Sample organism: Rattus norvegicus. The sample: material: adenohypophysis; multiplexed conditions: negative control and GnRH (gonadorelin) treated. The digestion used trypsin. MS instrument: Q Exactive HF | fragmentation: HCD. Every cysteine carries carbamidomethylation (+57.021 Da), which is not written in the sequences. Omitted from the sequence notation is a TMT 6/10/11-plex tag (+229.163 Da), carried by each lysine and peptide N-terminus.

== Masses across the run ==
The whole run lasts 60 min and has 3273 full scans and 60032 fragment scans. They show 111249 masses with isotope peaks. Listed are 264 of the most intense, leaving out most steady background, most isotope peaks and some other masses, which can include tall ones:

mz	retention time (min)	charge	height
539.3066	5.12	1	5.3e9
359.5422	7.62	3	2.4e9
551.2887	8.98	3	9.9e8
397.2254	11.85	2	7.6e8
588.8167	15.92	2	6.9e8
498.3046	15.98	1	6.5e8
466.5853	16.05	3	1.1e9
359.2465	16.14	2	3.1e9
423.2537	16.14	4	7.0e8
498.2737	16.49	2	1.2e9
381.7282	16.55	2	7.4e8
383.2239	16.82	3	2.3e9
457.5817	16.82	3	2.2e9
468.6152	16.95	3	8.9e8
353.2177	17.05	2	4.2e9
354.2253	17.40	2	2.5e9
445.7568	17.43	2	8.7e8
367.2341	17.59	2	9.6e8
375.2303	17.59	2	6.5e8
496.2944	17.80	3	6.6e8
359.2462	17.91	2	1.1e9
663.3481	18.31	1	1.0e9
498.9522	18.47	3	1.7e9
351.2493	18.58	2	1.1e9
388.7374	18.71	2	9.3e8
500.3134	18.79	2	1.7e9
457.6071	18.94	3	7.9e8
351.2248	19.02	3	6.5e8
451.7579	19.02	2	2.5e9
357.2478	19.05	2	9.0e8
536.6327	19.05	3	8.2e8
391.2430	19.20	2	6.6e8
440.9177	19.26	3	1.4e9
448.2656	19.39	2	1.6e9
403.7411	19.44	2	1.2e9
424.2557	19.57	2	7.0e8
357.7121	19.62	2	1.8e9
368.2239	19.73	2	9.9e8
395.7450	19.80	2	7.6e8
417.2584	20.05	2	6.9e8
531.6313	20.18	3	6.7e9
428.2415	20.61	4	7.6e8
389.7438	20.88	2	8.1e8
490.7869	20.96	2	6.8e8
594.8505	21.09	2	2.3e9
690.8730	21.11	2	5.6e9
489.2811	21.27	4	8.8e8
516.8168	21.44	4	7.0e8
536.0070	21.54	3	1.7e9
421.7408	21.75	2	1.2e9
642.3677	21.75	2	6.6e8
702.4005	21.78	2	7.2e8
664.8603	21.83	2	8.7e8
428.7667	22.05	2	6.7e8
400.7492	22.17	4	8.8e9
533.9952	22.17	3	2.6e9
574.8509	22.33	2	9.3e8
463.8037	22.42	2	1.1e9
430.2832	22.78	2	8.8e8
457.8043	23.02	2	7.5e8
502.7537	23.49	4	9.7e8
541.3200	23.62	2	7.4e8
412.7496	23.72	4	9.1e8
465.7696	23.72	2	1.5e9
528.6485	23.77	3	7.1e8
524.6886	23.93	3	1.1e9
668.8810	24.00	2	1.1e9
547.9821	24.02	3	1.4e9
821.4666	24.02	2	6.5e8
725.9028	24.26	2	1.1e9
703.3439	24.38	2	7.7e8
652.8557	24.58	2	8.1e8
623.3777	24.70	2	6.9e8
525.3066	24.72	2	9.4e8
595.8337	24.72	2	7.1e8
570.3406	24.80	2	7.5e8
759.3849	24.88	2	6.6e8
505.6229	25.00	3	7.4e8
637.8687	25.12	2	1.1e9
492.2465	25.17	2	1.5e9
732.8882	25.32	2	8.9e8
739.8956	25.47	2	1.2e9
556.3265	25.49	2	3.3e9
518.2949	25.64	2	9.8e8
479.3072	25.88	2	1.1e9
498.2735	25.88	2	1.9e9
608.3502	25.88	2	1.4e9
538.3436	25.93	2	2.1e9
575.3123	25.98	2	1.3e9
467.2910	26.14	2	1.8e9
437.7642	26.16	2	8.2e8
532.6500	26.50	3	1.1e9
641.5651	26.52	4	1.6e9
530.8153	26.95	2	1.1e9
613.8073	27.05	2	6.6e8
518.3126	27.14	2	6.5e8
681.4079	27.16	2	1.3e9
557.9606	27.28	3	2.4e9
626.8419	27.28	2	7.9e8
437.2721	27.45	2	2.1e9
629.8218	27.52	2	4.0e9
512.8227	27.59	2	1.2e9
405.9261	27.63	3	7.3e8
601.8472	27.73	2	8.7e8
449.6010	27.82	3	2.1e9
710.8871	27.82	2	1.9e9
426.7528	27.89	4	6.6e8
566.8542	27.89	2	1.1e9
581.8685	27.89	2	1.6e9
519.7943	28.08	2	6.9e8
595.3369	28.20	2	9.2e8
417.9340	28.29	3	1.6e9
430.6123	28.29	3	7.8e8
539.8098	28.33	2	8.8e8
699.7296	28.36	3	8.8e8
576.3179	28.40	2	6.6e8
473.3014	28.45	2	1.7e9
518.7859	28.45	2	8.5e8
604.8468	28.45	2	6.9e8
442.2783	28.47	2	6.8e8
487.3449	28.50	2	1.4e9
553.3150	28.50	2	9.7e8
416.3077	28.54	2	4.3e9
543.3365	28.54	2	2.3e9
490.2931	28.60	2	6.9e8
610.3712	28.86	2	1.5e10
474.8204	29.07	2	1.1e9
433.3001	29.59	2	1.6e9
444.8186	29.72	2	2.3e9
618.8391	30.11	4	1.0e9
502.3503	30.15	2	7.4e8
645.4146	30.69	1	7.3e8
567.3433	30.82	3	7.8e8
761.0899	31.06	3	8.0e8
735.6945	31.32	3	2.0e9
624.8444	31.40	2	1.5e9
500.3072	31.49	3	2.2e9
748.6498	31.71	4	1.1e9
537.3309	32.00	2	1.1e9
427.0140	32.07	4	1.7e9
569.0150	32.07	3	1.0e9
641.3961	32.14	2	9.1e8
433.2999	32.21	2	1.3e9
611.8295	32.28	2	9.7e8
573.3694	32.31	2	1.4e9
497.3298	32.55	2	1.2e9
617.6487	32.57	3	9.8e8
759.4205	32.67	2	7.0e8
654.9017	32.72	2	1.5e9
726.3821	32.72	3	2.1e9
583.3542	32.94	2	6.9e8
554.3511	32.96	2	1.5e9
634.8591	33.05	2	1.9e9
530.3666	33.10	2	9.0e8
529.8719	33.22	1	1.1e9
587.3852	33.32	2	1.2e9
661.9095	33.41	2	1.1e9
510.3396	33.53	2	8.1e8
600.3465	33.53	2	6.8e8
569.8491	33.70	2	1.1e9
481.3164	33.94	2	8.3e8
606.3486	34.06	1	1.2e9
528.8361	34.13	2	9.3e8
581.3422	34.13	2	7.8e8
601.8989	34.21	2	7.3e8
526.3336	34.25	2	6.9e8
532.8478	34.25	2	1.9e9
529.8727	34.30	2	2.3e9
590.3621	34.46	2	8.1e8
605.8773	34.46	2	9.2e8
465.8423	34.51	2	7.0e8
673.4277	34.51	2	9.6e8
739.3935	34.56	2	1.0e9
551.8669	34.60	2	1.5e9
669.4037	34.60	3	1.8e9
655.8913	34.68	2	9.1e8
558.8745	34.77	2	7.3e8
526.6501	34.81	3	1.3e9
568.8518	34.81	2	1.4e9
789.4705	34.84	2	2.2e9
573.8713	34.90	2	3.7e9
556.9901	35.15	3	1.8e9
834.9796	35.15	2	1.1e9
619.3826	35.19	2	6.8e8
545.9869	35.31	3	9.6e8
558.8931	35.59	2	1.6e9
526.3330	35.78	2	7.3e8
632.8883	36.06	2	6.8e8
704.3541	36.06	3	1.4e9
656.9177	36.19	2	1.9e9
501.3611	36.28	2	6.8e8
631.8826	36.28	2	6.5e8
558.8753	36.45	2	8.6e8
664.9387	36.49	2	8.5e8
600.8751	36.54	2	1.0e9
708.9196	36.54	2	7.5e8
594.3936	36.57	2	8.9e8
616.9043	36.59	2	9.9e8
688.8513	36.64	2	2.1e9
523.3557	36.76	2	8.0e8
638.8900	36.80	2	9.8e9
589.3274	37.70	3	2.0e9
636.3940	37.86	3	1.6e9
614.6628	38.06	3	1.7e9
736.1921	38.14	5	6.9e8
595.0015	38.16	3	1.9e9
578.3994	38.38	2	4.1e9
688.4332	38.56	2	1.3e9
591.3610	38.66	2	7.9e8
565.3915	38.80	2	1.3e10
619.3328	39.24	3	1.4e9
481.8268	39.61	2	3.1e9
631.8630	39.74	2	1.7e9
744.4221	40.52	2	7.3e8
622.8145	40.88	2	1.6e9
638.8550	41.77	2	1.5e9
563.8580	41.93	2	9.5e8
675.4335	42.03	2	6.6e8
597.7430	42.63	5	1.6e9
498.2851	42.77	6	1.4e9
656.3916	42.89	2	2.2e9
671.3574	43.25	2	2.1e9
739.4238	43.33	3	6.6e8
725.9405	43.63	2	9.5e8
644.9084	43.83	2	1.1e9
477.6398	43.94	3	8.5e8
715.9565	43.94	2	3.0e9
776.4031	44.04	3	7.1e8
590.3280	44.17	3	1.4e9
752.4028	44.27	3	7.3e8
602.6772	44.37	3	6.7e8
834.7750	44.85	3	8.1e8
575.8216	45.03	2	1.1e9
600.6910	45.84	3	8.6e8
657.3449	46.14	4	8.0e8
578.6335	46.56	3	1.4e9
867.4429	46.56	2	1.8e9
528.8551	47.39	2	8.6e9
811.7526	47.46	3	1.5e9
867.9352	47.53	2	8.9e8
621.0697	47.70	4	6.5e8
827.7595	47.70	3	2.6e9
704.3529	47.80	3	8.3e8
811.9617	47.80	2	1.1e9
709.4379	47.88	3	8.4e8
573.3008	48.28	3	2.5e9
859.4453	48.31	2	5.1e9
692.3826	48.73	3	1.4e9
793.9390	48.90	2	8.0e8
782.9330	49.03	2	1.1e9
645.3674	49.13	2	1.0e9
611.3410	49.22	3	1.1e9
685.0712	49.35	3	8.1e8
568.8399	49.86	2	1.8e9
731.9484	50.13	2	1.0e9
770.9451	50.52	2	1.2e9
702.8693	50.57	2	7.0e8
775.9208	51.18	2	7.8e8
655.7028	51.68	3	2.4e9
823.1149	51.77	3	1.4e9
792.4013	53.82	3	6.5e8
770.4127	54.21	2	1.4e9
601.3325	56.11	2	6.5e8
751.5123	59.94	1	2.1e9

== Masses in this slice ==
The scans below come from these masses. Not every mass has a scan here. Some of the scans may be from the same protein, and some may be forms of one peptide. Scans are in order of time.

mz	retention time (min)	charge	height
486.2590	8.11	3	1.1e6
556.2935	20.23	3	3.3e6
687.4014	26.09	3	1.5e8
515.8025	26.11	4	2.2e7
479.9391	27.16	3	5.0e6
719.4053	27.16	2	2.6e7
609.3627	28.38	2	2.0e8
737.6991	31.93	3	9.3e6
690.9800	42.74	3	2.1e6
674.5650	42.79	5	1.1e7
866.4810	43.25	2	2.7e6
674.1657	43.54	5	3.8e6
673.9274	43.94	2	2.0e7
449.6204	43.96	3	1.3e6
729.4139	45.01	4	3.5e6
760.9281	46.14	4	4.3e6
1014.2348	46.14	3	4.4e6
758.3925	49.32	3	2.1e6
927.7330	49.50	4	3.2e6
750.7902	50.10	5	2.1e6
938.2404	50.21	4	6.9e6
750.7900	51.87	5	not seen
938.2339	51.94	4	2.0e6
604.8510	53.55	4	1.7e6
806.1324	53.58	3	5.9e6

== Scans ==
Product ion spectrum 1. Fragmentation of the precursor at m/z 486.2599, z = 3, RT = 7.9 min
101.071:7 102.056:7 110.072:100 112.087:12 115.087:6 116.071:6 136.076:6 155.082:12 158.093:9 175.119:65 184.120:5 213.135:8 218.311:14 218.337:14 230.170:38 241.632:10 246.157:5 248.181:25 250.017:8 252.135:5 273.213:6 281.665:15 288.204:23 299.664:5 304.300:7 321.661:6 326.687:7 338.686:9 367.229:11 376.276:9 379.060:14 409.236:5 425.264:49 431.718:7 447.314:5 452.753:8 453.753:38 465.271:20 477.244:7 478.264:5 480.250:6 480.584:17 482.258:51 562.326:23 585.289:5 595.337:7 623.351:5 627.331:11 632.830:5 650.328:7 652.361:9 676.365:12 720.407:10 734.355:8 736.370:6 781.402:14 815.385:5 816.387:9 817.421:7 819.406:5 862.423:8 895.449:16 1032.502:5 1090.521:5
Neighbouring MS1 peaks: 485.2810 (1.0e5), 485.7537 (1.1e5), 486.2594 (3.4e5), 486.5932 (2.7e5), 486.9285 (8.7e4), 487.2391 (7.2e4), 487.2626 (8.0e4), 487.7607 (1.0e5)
Leading candidate: HDLGENHHLR
Probability: 99%
Source protein: Polypyrimidine tract-binding protein 1 (Ptbp1, Q00438) (or a close relative)
Ions assigned:
102.06 E immonium
110.07 H immonium
112.09 R-NH3 immonium
158.09 y1-NH3
175.12 y1
184.12 b1²⁺
213.14 y3²⁺
230.17 tag ion
241.63 b2²⁺
281.67 y4²⁺
288.20 y2
326.69 b4²⁺
338.69 y5²⁺
367.23 b1
425.26 y3
431.72 y7²⁺
480.25 parent-H2O³⁺
480.58 parent-NH3³⁺
482.26 b2
562.33 y4
585.29 b8²⁺
595.34 b3
632.83 b9-H2O²⁺
652.36 b4
676.37 y5
781.40 b5
862.42 y7
895.45 b6
1032.50 b7

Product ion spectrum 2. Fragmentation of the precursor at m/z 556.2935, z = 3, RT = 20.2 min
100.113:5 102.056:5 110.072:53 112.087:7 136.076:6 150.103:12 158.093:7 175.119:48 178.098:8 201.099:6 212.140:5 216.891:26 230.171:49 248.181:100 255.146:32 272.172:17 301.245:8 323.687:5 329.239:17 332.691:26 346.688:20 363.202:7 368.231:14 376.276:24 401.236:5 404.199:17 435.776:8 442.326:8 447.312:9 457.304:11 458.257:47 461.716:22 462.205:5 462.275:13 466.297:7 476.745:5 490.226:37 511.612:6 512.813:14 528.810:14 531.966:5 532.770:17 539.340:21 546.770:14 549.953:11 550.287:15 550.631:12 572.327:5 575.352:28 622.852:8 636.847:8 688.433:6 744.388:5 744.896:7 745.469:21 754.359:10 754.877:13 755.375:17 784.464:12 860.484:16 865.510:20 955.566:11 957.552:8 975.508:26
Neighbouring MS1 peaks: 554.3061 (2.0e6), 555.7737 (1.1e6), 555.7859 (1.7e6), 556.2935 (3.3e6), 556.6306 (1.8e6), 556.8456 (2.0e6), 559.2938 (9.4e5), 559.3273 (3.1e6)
Leading candidate: GNGPHDN[Deamidated]GIIVSTR
Probability: 90%
Source protein: Plexin-B2 (Plxnb2, A6K7K6)
Ions assigned:
110.07 H immonium
112.09 R-NH3 immonium
158.09 y1-NH3
175.12 y1
230.17 tag ion
346.69 b5²⁺
363.20 y3
401.24 b2
404.20 b6²⁺
458.26 b3
461.72 b7²⁺
462.28 y4
490.23 b8²⁺
546.77 b9²⁺
550.29 parent-H2O³⁺
575.35 y5
688.43 y6
860.48 y8
975.51 y9

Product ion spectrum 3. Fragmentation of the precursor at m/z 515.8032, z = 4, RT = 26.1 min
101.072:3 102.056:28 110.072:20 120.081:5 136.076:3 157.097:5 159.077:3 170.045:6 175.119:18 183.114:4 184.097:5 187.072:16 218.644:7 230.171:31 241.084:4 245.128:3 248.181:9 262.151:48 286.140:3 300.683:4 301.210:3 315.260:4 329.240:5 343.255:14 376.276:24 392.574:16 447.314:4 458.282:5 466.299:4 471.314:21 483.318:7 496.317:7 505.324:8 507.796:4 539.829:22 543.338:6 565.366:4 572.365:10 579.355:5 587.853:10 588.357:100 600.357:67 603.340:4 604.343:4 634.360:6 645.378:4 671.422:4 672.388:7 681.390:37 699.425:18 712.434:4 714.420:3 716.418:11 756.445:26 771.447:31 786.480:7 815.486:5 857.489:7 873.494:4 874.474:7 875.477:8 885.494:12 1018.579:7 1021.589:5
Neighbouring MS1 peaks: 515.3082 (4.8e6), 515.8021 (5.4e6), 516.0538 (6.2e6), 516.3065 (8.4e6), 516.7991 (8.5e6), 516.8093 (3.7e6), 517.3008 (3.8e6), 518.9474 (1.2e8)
Leading candidate: IQEVGEPSKEEK
Probability: 99%
Source protein: Translocation protein SEC62 (Sec62, Q7TP42)
Ions assigned:
101.07 Q immonium
102.06 E immonium
157.10 int VG
159.08 int GE-CO
187.07 int GE
230.17 tag ion
286.14 int EVG
315.26 a1
343.26 b1
376.28 y1
392.57 y6³⁺
471.31 b2
496.32 y4²⁺
505.32 y2
539.83 y5²⁺
572.37 a3
579.36 y6-H2O²⁺
588.36 y6²⁺
600.36 b3
634.36 y3
672.39 y8-H2O²⁺
681.39 y8²⁺
699.43 b4
756.45 b5
857.49 a6
885.49 b6

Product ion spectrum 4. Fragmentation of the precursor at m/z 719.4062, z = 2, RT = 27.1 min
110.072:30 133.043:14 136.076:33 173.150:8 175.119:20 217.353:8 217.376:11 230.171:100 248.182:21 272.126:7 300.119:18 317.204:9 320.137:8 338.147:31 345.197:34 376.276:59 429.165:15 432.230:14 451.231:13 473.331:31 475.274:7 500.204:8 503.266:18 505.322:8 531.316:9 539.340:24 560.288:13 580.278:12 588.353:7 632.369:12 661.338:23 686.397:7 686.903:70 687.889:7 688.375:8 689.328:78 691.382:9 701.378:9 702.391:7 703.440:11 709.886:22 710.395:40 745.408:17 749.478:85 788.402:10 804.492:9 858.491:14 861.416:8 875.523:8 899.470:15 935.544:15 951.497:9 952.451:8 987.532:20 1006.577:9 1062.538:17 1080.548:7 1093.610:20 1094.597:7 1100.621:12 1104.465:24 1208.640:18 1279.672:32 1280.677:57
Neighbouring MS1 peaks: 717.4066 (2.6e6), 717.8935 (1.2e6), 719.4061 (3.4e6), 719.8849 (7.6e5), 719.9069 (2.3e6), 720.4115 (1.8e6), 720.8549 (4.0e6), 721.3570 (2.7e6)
Leading candidate: DSAGEPLYK
Probability: 99%
Source protein: Plexin-B2 (Plxnb2, A6K7K6)
Ions assigned:
136.08 Y immonium
230.17 tag ion
317.20 a1
345.20 b1
376.28 y1
432.23 b2
475.27 a3
503.27 b3
539.34 y2
560.29 b4
661.34 a5
689.33 b5
710.40 parent-H2O²⁺
749.48 y4
899.47 b7
935.54 y6
1006.58 y7
1062.54 b8
1093.61 y8

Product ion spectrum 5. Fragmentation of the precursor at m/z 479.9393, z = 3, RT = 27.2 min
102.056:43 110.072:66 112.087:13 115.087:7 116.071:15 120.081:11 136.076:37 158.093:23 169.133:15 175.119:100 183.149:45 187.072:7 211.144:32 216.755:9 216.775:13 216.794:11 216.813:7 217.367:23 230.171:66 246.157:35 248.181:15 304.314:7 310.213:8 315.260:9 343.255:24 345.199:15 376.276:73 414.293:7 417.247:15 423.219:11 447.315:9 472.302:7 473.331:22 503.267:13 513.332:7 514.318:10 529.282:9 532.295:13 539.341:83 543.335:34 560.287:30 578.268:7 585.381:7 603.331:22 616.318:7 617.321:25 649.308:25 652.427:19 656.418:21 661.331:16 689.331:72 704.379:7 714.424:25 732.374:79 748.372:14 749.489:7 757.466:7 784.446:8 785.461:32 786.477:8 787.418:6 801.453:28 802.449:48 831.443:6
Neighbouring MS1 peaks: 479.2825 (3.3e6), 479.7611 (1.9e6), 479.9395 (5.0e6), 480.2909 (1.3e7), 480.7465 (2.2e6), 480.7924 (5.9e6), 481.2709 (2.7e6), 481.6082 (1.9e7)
The same neutral mass as scan 4, at another charge and at about the same time. The peaks in common include that scan's b1, b3, b4, b5, y1 and y2.
Leading candidate: DSAGEPLYK
Probability: 99%
Source protein: Plexin-B2 (Plxnb2, A6K7K6)
Ions assigned:
102.06 E immonium
136.08 Y immonium
230.17 tag ion
345.20 b1
376.28 y1
503.27 b3
532.30 a4
539.34 y2
560.29 b4
652.43 y3
689.33 b5

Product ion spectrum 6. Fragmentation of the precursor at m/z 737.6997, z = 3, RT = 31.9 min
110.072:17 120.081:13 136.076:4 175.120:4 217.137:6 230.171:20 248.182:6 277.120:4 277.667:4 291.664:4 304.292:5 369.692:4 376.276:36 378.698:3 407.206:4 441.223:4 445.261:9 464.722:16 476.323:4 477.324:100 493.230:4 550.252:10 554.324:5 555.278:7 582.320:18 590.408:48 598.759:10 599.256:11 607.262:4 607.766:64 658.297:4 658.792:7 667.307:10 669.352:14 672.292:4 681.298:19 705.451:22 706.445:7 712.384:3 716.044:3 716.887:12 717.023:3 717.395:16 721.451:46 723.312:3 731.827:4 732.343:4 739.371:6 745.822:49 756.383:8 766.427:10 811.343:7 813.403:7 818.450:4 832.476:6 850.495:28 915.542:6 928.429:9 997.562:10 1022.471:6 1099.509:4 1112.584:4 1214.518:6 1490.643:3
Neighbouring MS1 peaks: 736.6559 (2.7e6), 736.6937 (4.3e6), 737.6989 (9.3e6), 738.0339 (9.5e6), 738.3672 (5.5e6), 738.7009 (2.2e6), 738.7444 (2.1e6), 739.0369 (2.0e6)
Leading candidate: SQHSSGN[Deamidated]GNDFEMITK
Probability: 99%
Source protein: Translocation protein SEC62 (Sec62, Q7TP42)
Ions assigned:
110.07 H immonium
120.08 F immonium
230.17 tag ion
277.12 int FE
291.66 b3²⁺
369.69 b5-H2O²⁺
376.28 y1
378.70 b5²⁺
407.21 b6²⁺
445.26 b2
464.72 b7²⁺
477.32 y2
493.23 b8²⁺
550.25 b9²⁺
554.32 a3
582.32 b3
590.41 y3
598.76 b10-H2O²⁺
599.26 b10-NH3²⁺
607.77 b10²⁺
669.35 b4
672.29 b11-H2O²⁺
681.30 b11²⁺
721.45 y4
745.82 b12²⁺
756.38 b5
811.34 b13²⁺
813.40 b6
832.48 y5-H2O
850.50 y5
928.43 b7
997.56 y6
1099.51 b9
1112.58 y7
1214.52 b10
1490.64 b12

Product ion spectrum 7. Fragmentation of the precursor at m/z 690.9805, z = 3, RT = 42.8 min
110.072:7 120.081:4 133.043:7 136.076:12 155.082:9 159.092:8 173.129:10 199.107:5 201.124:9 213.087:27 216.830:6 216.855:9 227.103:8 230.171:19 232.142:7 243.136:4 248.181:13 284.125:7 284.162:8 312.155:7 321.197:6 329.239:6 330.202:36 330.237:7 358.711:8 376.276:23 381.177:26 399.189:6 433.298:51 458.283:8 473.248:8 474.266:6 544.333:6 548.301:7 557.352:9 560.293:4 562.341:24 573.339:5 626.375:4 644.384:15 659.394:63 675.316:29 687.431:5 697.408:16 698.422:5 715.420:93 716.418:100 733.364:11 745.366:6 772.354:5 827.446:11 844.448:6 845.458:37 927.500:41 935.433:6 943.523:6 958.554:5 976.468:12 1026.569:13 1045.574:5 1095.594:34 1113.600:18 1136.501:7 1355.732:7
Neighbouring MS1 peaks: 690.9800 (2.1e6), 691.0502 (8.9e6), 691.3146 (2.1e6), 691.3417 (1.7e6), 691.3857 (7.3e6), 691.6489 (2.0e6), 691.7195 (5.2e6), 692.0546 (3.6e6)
Leading candidate: DSQDPYCGWCVIEGR
Probability: 90%
Source protein: Plexin-B2 (Plxnb2, A6K7K6)
Ions assigned:
133.04 C(cam) immonium
136.08 Y immonium
159.09 W immonium
230.17 tag ion
232.14 y2
474.27 y4
560.29 b3
573.34 y5
675.32 b4
733.36 y6
772.35 b5
935.43 b6
976.47 y8
1136.50 y9
Probably mixed in: VEVSAPDVSIEGPEGK/3 at m/z 691.05, with y1 376.28, y2 433.30, b2 458.28, b3 557.35, y3 562.34, b4 644.38, y4 659.39, b5 715.42, y5 716.42, y6 845.46, b7 927.50, b8 1026.57, y8 1045.57, b9 1113.60, b11 1355.73

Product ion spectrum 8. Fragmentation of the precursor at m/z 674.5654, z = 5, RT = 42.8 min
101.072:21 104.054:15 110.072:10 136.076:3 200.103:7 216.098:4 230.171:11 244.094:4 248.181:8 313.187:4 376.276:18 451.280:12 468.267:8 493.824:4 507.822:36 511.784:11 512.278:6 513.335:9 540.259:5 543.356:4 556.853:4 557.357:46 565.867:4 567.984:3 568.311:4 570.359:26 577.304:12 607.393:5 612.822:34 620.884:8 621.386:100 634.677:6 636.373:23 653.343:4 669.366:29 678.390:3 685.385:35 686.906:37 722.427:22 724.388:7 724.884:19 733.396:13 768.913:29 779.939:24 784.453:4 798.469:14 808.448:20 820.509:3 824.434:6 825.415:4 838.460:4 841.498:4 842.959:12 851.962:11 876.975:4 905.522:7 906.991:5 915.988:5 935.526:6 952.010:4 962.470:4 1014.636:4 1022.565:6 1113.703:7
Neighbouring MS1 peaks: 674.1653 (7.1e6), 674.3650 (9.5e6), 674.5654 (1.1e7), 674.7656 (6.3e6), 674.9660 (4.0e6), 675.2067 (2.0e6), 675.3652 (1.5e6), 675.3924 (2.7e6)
Leading candidate: KENALVQMADGSQAQLAMSHLN[Deamidated]GHK via the M+2 peak
Probability: 90%
Source protein: Polypyrimidine tract-binding protein 1 (Ptbp1, Q00438)
Ions assigned:
101.07 Q immonium
104.05 M immonium
110.07 H immonium
200.10 int QA
216.10 int SQ
230.17 tag ion
244.09 int EN
313.19 int AQL
376.28 y1
451.28 b4²⁺
468.27 y6²⁺
507.82 b5²⁺
511.78 y7²⁺
513.34 y2
557.36 b6²⁺
570.36 y3
577.30 y8²⁺
612.82 y9²⁺
621.39 b7²⁺
669.37 y10²⁺
678.39 b8-NH3²⁺
685.39 y4
686.91 b8²⁺
722.43 b9²⁺
724.39 y11-H2O²⁺
724.88 y11-NH3²⁺
733.40 y11²⁺
768.91 y12²⁺
779.94 b10²⁺
798.47 y5
808.45 b11²⁺
824.43 y13-NH3²⁺
842.96 b12-H2O²⁺
851.96 b12²⁺
906.99 b13-H2O²⁺
915.99 b13²⁺
935.53 y6
1014.64 b5
1022.57 y7
1113.70 b6

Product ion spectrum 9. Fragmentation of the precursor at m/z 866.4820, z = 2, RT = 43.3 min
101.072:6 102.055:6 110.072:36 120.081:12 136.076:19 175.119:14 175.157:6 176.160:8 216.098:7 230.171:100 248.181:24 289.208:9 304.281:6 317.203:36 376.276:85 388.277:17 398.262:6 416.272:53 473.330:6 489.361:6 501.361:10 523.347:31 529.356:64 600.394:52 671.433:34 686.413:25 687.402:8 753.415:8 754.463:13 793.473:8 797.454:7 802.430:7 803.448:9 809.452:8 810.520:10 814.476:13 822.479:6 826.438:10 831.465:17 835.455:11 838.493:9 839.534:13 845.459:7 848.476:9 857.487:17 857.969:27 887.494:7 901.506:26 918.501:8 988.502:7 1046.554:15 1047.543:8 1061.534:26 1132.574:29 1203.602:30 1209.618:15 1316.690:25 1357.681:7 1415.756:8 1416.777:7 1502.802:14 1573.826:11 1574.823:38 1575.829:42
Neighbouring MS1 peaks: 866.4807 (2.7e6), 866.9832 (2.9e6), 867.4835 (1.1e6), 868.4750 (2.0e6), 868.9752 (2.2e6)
Leading candidate: SVLAACSQYFK
Probability: 99%
Source protein: Zinc finger and BTB domain-containing protein 7A (Zbtb7a, Q9QZ48)
Ions assigned:
101.07 Q immonium
120.08 F immonium
136.08 Y immonium
216.10 int SQ
230.17 tag ion
289.21 a1
317.20 b1
376.28 y1
388.28 a2
398.26 b2-H2O
416.27 b2
501.36 a3
523.35 y2
529.36 b3
600.39 b4
671.43 b5
686.41 y3
814.48 y4
831.47 b6
857.49 parent-H2O²⁺
857.97 parent-NH3²⁺
901.51 y5
918.50 b7
1046.55 b8
1061.53 y6
1132.57 y7
1203.60 y8
1209.62 b9
1316.69 y9
1415.76 y10

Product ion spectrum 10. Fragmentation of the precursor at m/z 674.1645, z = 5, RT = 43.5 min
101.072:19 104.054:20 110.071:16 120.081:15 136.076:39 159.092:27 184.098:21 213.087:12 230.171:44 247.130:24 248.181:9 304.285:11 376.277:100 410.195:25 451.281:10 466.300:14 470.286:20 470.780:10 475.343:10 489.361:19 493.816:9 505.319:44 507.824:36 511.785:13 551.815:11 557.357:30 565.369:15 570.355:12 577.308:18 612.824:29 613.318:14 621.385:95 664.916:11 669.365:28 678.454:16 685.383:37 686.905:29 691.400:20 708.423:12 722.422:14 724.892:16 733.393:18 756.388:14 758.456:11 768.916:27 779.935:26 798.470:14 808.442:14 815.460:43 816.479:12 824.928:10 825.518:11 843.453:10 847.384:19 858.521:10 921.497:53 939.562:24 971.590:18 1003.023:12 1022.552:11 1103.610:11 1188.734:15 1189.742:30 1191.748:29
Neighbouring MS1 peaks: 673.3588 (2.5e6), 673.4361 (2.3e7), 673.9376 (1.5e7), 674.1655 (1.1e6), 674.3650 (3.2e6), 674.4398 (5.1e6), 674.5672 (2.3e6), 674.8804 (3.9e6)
Leading candidate: KENALVQMADGSQAQLAMSHLN[Deamidated]GHK
Probability: 98%
Source protein: Polypyrimidine tract-binding protein 1 (Ptbp1, Q00438)
Ions assigned:
101.07 Q immonium
104.05 M immonium
110.07 H immonium
230.17 tag ion
376.28 y1
451.28 b4²⁺
507.82 b5²⁺
511.79 y7²⁺
557.36 b6²⁺
570.36 y3
577.31 y8²⁺
612.82 y9²⁺
621.39 b7²⁺
669.37 y10²⁺
685.38 y4
686.91 b8²⁺
722.42 b9²⁺
724.89 y11-NH3²⁺
733.39 y11²⁺
768.92 y12²⁺
779.94 b10²⁺
798.47 y5
808.44 b11²⁺
843.45 b12-NH3²⁺
1022.55 y7

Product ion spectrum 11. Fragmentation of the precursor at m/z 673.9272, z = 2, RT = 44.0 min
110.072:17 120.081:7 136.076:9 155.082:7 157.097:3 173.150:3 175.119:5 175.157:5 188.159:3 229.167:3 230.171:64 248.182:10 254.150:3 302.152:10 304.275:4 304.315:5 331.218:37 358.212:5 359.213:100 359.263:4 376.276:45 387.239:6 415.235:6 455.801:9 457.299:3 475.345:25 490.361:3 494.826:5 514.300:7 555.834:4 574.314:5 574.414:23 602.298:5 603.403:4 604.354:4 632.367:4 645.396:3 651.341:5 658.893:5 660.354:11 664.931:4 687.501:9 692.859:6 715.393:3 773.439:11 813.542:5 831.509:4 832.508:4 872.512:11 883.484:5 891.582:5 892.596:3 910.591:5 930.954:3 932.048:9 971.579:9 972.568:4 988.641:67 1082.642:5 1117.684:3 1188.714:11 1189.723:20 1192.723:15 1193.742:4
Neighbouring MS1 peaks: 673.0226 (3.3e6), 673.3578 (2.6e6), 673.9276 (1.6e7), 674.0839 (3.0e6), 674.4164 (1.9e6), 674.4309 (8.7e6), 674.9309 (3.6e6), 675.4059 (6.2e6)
Leading candidate: EPGFIVVK
Probability: 99%
Source protein: Oxidation resistance protein 1 (Oxr1, Q4V8B0)
Ions assigned:
120.08 F immonium
155.08 int PG
230.17 tag ion
302.15 int PGF
331.22 a1
359.21 b1
376.28 y1
415.24 int PGFI
475.35 y2
494.83 y7²⁺
514.30 int PGFIV
574.41 y3
660.35 b4
664.93 parent-H2O²⁺
687.50 y4
773.44 b5
872.51 b6
891.58 y6
971.58 b7
988.64 y7

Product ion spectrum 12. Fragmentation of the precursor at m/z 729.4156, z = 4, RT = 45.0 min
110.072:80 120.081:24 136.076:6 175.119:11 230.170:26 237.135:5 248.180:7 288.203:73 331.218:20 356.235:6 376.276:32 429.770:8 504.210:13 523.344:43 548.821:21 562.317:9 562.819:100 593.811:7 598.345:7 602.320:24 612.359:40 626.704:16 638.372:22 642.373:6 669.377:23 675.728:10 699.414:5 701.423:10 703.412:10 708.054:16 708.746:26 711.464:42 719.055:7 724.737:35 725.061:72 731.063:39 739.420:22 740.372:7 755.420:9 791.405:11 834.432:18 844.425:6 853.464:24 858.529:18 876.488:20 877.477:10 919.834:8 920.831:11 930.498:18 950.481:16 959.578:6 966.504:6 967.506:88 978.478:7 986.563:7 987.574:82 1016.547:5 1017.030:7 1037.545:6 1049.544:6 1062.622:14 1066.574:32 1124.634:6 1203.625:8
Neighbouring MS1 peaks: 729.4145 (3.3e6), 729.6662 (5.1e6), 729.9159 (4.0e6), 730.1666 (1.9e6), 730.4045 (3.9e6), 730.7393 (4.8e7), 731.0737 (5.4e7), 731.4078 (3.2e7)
Leading candidate: KINETFVDKDFVPYQDIR
Probability: 90%
Source protein: Peptidyl-prolyl cis-trans isomerase (Ppil4, D4AEG3)
Ions assigned:
120.08 F immonium
136.08 Y immonium
175.12 y1
230.17 tag ion
288.20 y2
626.70 b10³⁺
675.73 b11³⁺
703.41 b8²⁺
708.75 b12³⁺
755.42 y10²⁺
791.41 y6
853.46 y12-H2O²⁺
876.49 b16³⁺
1037.55 y8
1062.62 b12²⁺

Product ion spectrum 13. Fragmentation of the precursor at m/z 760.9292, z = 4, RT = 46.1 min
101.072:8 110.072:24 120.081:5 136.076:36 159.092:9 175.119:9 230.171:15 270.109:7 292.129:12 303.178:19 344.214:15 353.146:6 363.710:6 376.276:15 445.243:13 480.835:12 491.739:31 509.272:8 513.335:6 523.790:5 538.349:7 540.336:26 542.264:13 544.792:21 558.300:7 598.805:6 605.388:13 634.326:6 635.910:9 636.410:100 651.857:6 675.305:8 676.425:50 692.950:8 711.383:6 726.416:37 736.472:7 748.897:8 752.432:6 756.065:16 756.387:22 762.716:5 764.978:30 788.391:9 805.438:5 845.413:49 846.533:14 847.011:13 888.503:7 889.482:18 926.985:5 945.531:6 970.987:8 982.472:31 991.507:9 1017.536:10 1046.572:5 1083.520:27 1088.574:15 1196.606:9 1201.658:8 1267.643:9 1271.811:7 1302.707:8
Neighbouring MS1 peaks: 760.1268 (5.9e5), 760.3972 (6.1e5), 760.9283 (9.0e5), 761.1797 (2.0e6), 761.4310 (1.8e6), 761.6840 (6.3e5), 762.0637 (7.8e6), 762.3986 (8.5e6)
Leading candidate: VYLAPDGTSSEYGSIPVDINKK
Probability: 99%
Source protein: Plexin-B2 (Plxnb2, A6K7K6)
Ions assigned:
136.08 Y immonium
230.17 tag ion
270.11 int PDG
376.28 y1
445.24 int YLAP
480.84 y4²⁺
538.35 y5²⁺
605.39 b3
636.41 y7²⁺
676.43 b4
692.95 y8²⁺
736.47 y9²⁺
764.98 y10²⁺
888.50 b6
945.53 b7
1046.57 b8
1271.81 y7

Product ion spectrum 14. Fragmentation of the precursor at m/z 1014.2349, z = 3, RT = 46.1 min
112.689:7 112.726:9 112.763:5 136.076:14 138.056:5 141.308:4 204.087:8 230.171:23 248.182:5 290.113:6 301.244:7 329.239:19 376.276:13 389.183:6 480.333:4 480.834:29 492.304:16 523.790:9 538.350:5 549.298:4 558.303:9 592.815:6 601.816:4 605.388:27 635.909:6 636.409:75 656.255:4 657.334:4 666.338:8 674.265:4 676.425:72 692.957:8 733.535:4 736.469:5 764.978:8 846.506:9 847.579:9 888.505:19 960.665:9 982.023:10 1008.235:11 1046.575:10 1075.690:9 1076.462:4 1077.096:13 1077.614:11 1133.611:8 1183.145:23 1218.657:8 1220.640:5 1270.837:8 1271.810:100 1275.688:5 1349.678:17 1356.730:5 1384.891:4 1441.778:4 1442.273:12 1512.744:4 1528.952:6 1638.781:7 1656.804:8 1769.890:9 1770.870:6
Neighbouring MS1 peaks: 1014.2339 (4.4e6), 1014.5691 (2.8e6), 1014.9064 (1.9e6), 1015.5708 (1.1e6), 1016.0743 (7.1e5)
The same neutral mass as scan 13, at another charge and at about the same time. Shared peaks include scan 13's y1, y4²⁺, y5²⁺, y7, y7²⁺, y8²⁺, y9²⁺ and y10²⁺.
Leading candidate: VYLAPDGTSSEYGSIPVDINKK
Probability: 99%
Source protein: Plexin-B2 (Plxnb2, A6K7K6)
Ions assigned:
136.08 Y immonium
230.17 tag ion
301.24 a1
329.24 b1
376.28 y1
480.83 y4²⁺
492.30 b2
538.35 y5²⁺
605.39 b3
636.41 y7²⁺
676.43 b4
692.96 y8²⁺
733.54 y2
736.47 y9²⁺
764.98 y10²⁺
846.51 y11²⁺
847.58 y3
888.51 b6
960.67 y4
1008.24 parent-H2O³⁺
1046.58 b8
1075.69 y5
1077.10 y16²⁺
1133.61 b9
1183.15 y18²⁺
1218.66 y19²⁺
1220.64 b10
1271.81 y7
1349.68 b11
1356.73 y21²⁺
1384.89 y8
1512.74 b12
1528.95 y10
1638.78 b14-H2O
1656.80 b14
1769.89 b15

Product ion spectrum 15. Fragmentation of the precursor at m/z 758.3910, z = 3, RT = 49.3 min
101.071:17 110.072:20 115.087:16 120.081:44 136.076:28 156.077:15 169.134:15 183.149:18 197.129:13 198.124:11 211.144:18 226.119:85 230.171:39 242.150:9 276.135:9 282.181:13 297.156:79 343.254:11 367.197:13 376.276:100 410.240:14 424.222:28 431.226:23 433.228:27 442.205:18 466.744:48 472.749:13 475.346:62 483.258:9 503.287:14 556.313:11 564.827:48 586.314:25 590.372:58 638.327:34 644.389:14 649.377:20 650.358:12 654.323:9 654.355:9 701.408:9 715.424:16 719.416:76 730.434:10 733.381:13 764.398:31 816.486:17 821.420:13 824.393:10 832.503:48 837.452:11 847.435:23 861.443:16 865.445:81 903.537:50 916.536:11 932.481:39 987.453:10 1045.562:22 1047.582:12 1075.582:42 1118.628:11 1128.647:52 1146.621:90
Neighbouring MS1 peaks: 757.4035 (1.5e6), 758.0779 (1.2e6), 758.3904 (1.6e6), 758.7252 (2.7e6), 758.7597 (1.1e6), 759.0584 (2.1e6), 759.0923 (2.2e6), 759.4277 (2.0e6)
Leading candidate: NNQFQALLQYADPVSAQH
Probability: 98%
Source protein: Polypyrimidine tract-binding protein 1 (Ptbp1, Q00438)
Ions assigned:
101.07 Q immonium
110.07 H immonium
120.08 F immonium
136.08 Y immonium
156.08 y1
230.17 tag ion
442.21 y4
586.31 b3
638.33 y6
733.38 b4
824.39 y8
861.44 b5
932.48 b6
987.45 y9
1045.56 b7

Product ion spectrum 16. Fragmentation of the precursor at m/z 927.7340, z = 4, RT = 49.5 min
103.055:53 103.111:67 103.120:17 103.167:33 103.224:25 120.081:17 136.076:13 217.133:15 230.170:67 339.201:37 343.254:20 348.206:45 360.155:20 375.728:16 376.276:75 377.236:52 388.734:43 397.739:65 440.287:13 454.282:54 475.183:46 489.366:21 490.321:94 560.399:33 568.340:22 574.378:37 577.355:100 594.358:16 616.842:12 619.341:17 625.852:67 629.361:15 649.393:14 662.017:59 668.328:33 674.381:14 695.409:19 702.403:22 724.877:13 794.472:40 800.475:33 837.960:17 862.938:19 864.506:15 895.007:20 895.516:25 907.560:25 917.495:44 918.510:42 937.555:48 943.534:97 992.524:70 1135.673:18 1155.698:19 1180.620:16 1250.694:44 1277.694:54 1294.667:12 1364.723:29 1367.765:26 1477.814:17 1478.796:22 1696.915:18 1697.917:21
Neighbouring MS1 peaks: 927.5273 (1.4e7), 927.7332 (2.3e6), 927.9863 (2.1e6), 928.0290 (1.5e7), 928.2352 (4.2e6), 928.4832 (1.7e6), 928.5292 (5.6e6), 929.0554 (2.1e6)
Leading candidate: INHTVILDDPFDDPPDLLIPDRS[Phospho]PEPTK
Probability: 95%
Source protein: Peptidyl-prolyl cis-trans isomerase (Ppil4, D4AEG3)
Ions assigned:
120.08 F immonium
230.17 tag ion
339.20 b4-H2O²⁺
343.25 b1
348.21 b4²⁺
360.16 int DPF
376.28 y1
388.73 b5-H2O²⁺
397.74 b5²⁺
454.28 b6²⁺
475.18 int DDPF
568.34 b8²⁺
574.38 y3
594.36 b3
616.84 b9-H2O²⁺
619.34 y9-H3PO4²⁺
625.85 b9²⁺
649.39 int PPDLLI
662.02 y15³⁺
668.33 y9²⁺
674.38 b10²⁺
695.41 b4
724.88 y10²⁺
794.47 b5
800.48 y5
837.96 y12²⁺
862.94 b13²⁺
895.01 y14-H3PO4²⁺
895.52 y14-H3PO4²⁺ iso1
907.56 b6
943.53 y15-H3PO4²⁺
992.52 y15²⁺
1135.67 b8
1180.62 y19-H3PO4²⁺
1250.69 b9

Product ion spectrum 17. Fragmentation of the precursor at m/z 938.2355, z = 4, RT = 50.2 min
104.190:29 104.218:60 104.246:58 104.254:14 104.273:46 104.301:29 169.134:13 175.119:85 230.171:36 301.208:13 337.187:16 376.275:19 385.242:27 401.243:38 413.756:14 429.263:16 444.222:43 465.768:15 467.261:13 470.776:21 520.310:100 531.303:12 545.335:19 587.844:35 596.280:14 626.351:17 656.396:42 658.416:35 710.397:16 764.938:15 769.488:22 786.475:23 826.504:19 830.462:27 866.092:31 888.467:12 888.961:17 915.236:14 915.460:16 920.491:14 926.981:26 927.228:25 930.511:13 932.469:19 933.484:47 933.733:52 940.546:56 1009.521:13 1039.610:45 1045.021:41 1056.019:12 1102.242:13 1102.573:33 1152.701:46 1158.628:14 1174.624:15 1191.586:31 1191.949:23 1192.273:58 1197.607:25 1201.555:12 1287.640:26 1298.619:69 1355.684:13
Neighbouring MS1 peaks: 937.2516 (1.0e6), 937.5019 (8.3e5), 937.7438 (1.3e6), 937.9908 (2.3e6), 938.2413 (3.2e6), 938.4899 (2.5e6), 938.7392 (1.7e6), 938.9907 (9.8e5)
Leading candidate: MALIQM[Oxidation]GSVEEAVQALIELHNHDLGENHHLR
Probability: 60%
Source protein: Polypyrimidine tract-binding protein 1 (Ptbp1, Q00438), if the peptide is right
Ions assigned:
175.12 y1
230.17 tag ion
545.34 b3
658.42 b4
786.48 b5
933.73 parent-H2O⁴⁺
1009.52 y17²⁺
1158.63 b9-H2O
1287.64 y22²⁺

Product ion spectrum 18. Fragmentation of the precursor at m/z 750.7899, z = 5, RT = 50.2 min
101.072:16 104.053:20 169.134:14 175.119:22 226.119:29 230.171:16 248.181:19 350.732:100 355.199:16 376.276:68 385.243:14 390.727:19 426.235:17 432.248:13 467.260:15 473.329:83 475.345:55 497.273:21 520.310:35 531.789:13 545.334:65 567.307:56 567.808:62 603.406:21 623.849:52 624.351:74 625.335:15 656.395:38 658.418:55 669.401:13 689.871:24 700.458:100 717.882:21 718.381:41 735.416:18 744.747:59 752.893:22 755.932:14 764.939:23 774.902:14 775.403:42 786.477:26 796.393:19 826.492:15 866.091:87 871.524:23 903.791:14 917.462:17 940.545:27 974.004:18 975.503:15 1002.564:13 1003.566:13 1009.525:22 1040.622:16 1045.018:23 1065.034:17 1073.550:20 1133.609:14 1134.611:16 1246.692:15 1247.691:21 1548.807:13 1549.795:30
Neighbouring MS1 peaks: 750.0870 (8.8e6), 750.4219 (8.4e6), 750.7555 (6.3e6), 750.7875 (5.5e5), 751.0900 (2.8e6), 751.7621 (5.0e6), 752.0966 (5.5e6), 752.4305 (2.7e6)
Leading candidate: MALIQM[Oxidation]GSVEEAVQALIELHNHDLGENHHLR
Probability: 90%
Source protein: Polypyrimidine tract-binding protein 1 (Ptbp1, Q00438)
Ions assigned:
101.07 Q immonium
104.05 M immonium
175.12 y1
230.17 tag ion
432.25 b2
545.33 b3
658.42 b4
786.48 b5
796.39 y13²⁺
917.46 y15²⁺
974.00 y16²⁺
1009.53 y17²⁺
1065.03 y18-NH3²⁺
1073.55 y18²⁺

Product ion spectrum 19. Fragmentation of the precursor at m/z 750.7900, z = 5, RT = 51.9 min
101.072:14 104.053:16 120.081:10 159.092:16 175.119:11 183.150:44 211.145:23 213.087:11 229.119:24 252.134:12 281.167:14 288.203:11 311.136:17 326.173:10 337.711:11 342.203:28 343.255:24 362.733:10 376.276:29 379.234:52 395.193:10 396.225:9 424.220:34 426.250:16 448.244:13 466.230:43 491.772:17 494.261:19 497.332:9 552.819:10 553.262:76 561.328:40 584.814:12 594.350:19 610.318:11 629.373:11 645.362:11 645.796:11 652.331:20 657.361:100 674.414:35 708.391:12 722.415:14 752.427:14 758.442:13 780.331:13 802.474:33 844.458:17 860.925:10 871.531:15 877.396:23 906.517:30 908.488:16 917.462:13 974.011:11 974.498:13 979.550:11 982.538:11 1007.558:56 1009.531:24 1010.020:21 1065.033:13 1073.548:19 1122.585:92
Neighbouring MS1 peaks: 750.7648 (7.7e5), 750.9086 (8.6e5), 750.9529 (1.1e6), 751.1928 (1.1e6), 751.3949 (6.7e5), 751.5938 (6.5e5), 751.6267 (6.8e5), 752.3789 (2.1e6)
Same precursor as scan 18, but 2 min later. A modification may sit on another residue here, which would move the fragments between the two sites. The peaks in common include that scan's y1, y15²⁺, y16²⁺, y17²⁺ and y18²⁺.
Leading candidate: M[Oxidation]ALIQMGSVEEAVQALIELHNHDLGENHHLR
Probability: 90%
Source protein: Polypyrimidine tract-binding protein 1 (Ptbp1, Q00438)
Ions assigned:
101.07 Q immonium
104.05 M immonium
175.12 y1
288.20 y2
448.24 b2
497.33 b3-CH4SO
561.33 b3
674.41 b4
802.47 b5
860.93 y14²⁺
917.46 y15²⁺
974.01 y16²⁺
1009.53 y17²⁺
1065.03 y18-NH3²⁺
1073.55 y18²⁺

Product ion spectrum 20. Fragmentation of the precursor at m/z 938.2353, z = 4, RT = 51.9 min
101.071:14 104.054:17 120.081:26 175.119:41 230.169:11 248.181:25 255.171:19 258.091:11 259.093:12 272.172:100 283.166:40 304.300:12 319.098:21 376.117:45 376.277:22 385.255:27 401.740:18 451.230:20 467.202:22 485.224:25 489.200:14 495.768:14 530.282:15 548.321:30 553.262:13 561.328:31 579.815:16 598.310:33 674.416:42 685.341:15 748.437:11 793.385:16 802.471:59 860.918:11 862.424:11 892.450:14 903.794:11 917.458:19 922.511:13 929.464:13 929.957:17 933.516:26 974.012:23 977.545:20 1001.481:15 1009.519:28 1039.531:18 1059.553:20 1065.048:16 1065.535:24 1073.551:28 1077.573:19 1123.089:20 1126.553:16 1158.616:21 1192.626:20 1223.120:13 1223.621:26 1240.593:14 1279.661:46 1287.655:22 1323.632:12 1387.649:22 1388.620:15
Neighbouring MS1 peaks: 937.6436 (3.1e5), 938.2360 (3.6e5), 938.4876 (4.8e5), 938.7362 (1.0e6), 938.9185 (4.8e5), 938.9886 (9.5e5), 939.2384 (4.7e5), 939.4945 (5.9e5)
The same neutral mass as scan 18, in a different charge state, but 2 min later. A modification may sit on another residue here, which would move the fragments between the two sites. Shared peaks include that scan's y1, y15²⁺, y16²⁺, y17²⁺ and y18²⁺.
Leading candidate: M[Oxidation]ALIQMGSVEEAVQALIELHNHDLGENHHLR
Probability: 99%
Source protein: Polypyrimidine tract-binding protein 1 (Ptbp1, Q00438)
Ions assigned:
101.07 Q immonium
104.05 M immonium
175.12 y1
230.17 tag ion
561.33 b3
674.42 b4
802.47 b5
860.92 y14²⁺
862.42 y7
917.46 y15²⁺
933.52 b6
974.01 y16²⁺
1009.52 y17²⁺
1059.55 b8-H2O
1065.05 y18-NH3²⁺
1073.55 y18²⁺
1077.57 b8
1123.09 y19²⁺
1158.62 y20²⁺
1192.63 b30³⁺
1223.12 y21²⁺
1223.62 y21²⁺ iso1
1287.66 y22²⁺
1323.63 y11-H2O

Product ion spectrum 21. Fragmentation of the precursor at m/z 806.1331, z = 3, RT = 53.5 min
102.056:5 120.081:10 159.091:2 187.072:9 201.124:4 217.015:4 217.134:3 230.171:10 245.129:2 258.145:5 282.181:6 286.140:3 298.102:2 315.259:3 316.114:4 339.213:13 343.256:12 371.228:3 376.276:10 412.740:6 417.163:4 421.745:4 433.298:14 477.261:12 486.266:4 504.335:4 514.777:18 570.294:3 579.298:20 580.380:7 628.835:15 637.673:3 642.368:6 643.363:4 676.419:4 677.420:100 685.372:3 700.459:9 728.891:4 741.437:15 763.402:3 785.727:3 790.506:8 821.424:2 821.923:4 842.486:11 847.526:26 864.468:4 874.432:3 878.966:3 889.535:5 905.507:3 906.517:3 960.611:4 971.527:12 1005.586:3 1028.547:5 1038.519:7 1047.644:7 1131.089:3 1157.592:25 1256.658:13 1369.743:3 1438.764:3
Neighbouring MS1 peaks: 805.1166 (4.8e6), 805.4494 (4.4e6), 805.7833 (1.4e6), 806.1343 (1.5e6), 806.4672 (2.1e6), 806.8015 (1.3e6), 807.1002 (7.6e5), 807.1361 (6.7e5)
Leading candidate: LPSDVTEGEVISLGLPFGK
Probability: 99%
Source protein: Polypyrimidine tract-binding protein 1 (Ptbp1, Q00438)
Ions assigned:
102.06 E immonium
120.08 F immonium
187.07 int EG
201.12 int VT
217.13 int PF-CO
230.17 tag ion
245.13 int PF
258.15 int SLG
286.14 int GEV
298.10 int EGE-H2O
315.26 a1
316.11 int EGE
339.21 y4²⁺
343.26 b1
371.23 int ISLG
376.28 y1
417.16 int TEGE
433.30 y2
642.37 b4
677.42 y4
741.44 b5
790.51 y5
842.49 b6
847.53 y6
960.61 y7
971.53 b7
1028.55 b8
1047.64 y8
1157.59 b9
1256.66 b10
1369.74 b11
1438.76 b12-H2O

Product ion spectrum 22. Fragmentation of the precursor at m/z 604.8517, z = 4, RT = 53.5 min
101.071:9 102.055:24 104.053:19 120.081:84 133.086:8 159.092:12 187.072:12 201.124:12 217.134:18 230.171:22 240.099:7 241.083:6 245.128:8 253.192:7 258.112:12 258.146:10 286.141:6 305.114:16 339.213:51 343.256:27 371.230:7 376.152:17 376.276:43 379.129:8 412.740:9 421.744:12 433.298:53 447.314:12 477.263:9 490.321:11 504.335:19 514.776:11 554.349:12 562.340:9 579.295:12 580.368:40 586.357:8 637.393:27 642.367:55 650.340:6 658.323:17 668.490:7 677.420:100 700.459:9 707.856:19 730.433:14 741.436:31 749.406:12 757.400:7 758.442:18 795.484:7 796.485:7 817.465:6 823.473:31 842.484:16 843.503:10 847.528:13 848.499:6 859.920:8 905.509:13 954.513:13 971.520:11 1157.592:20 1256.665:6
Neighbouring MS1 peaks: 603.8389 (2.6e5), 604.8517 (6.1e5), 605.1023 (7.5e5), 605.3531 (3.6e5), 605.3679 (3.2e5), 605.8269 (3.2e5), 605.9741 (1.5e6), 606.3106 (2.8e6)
Same neutral mass as scan 21, at another charge and at about the same time. The peaks in common include scan 21's b7, b9, b10, y1, y2, y4, y4²⁺ and y6.
Leading candidate: LPSDVTEGEVISLGLPFGK
Probability: 99%
Source protein: Polypyrimidine tract-binding protein 1 (Ptbp1, Q00438)
Ions assigned:
102.06 E immonium
120.08 F immonium
187.07 int EG
201.12 int VT
217.13 int PF-CO
230.17 tag ion
245.13 int PF
258.15 int SLG
286.14 int GEV
339.21 y4²⁺
343.26 b1
371.23 int ISLG
376.28 y1
433.30 y2
580.37 y3
642.37 b4
677.42 y4
741.44 b5
842.48 b6
847.53 y6
971.52 b7
1157.59 b9
1256.67 b10

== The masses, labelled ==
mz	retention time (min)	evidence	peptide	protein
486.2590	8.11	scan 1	HDLGENHHLR	Ptbp1 (or a close relative)
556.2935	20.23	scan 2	GNGPHDN[Deamidated]GIIVSTR	Plxnb2
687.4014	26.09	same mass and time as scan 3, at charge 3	IQEVGEPSKEEK	Sec62
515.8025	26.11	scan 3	IQEVGEPSKEEK	Sec62
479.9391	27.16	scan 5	DSAGEPLYK	Plxnb2
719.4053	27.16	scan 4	DSAGEPLYK	Plxnb2
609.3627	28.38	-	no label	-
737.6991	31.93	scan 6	SQHSSGN[Deamidated]GNDFEMITK	Sec62
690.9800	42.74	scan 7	DSQDPYCGWCVIEGR	Plxnb2
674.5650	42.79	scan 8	KENALVQMADGSQAQLAMSHLN[Deamidated]GHK via the M+2 peak	Ptbp1
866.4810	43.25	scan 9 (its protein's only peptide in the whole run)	SVLAACSQYFK	Zbtb7a (rests on one peptide)
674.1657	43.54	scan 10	KENALVQMADGSQAQLAMSHLN[Deamidated]GHK	Ptbp1
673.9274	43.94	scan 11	EPGFIVVK	Oxr1
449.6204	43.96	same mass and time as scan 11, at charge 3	EPGFIVVK	Oxr1
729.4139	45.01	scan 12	KINETFVDKDFVPYQDIR	Ppil4
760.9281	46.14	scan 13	VYLAPDGTSSEYGSIPVDINKK	Plxnb2
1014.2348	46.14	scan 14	VYLAPDGTSSEYGSIPVDINKK	Plxnb2
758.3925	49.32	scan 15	NNQFQALLQYADPVSAQH	Ptbp1
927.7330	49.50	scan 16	INHTVILDDPFDDPPDLLIPDRS[Phospho]PEPTK	Ppil4
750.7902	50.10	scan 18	MALIQM[Oxidation]GSVEEAVQALIELHNHDLGENHHLR	Ptbp1
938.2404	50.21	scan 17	MALIQM[Oxidation]GSVEEAVQALIELHNHDLGENHHLR (uncertain)	Ptbp1, if the peptide is right
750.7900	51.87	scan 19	M[Oxidation]ALIQMGSVEEAVQALIELHNHDLGENHHLR	Ptbp1
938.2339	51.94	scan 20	M[Oxidation]ALIQMGSVEEAVQALIELHNHDLGENHHLR	Ptbp1
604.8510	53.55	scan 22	LPSDVTEGEVISLGLPFGK	Ptbp1
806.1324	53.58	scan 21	LPSDVTEGEVISLGLPFGK	Ptbp1

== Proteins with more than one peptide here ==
- Scans 1, 8, 10, 15, 18, 19, 20, 21 and 22: 5 peptides of Polypyrimidine tract-binding protein 1 (Ptbp1, Q00438). These scans cover residues 65-83, 218-235, 399-423 and 518-548 of its 556 residues. 1 of the peptides could also come from a close relative. Scan 17 may belong here too.
- Scans 2, 4, 5, 7, 13 and 14: 4 peptides of Plexin-B2 (Plxnb2, A6K7K6). These scans cover residues 173-186, 420-441, 482-496 and 1418-1426 of its 1841 residues.
- Scans 3 and 6: 2 peptides of Translocation protein SEC62 (Sec62, Q7TP42). These scans cover residues 218-229 and 560-575 of its 605 residues.
- Scans 12 and 16: 2 peptides of Peptidyl-prolyl cis-trans isomerase (Ppil4, D4AEG3). These scans cover residues 138-183 of its 492 residues.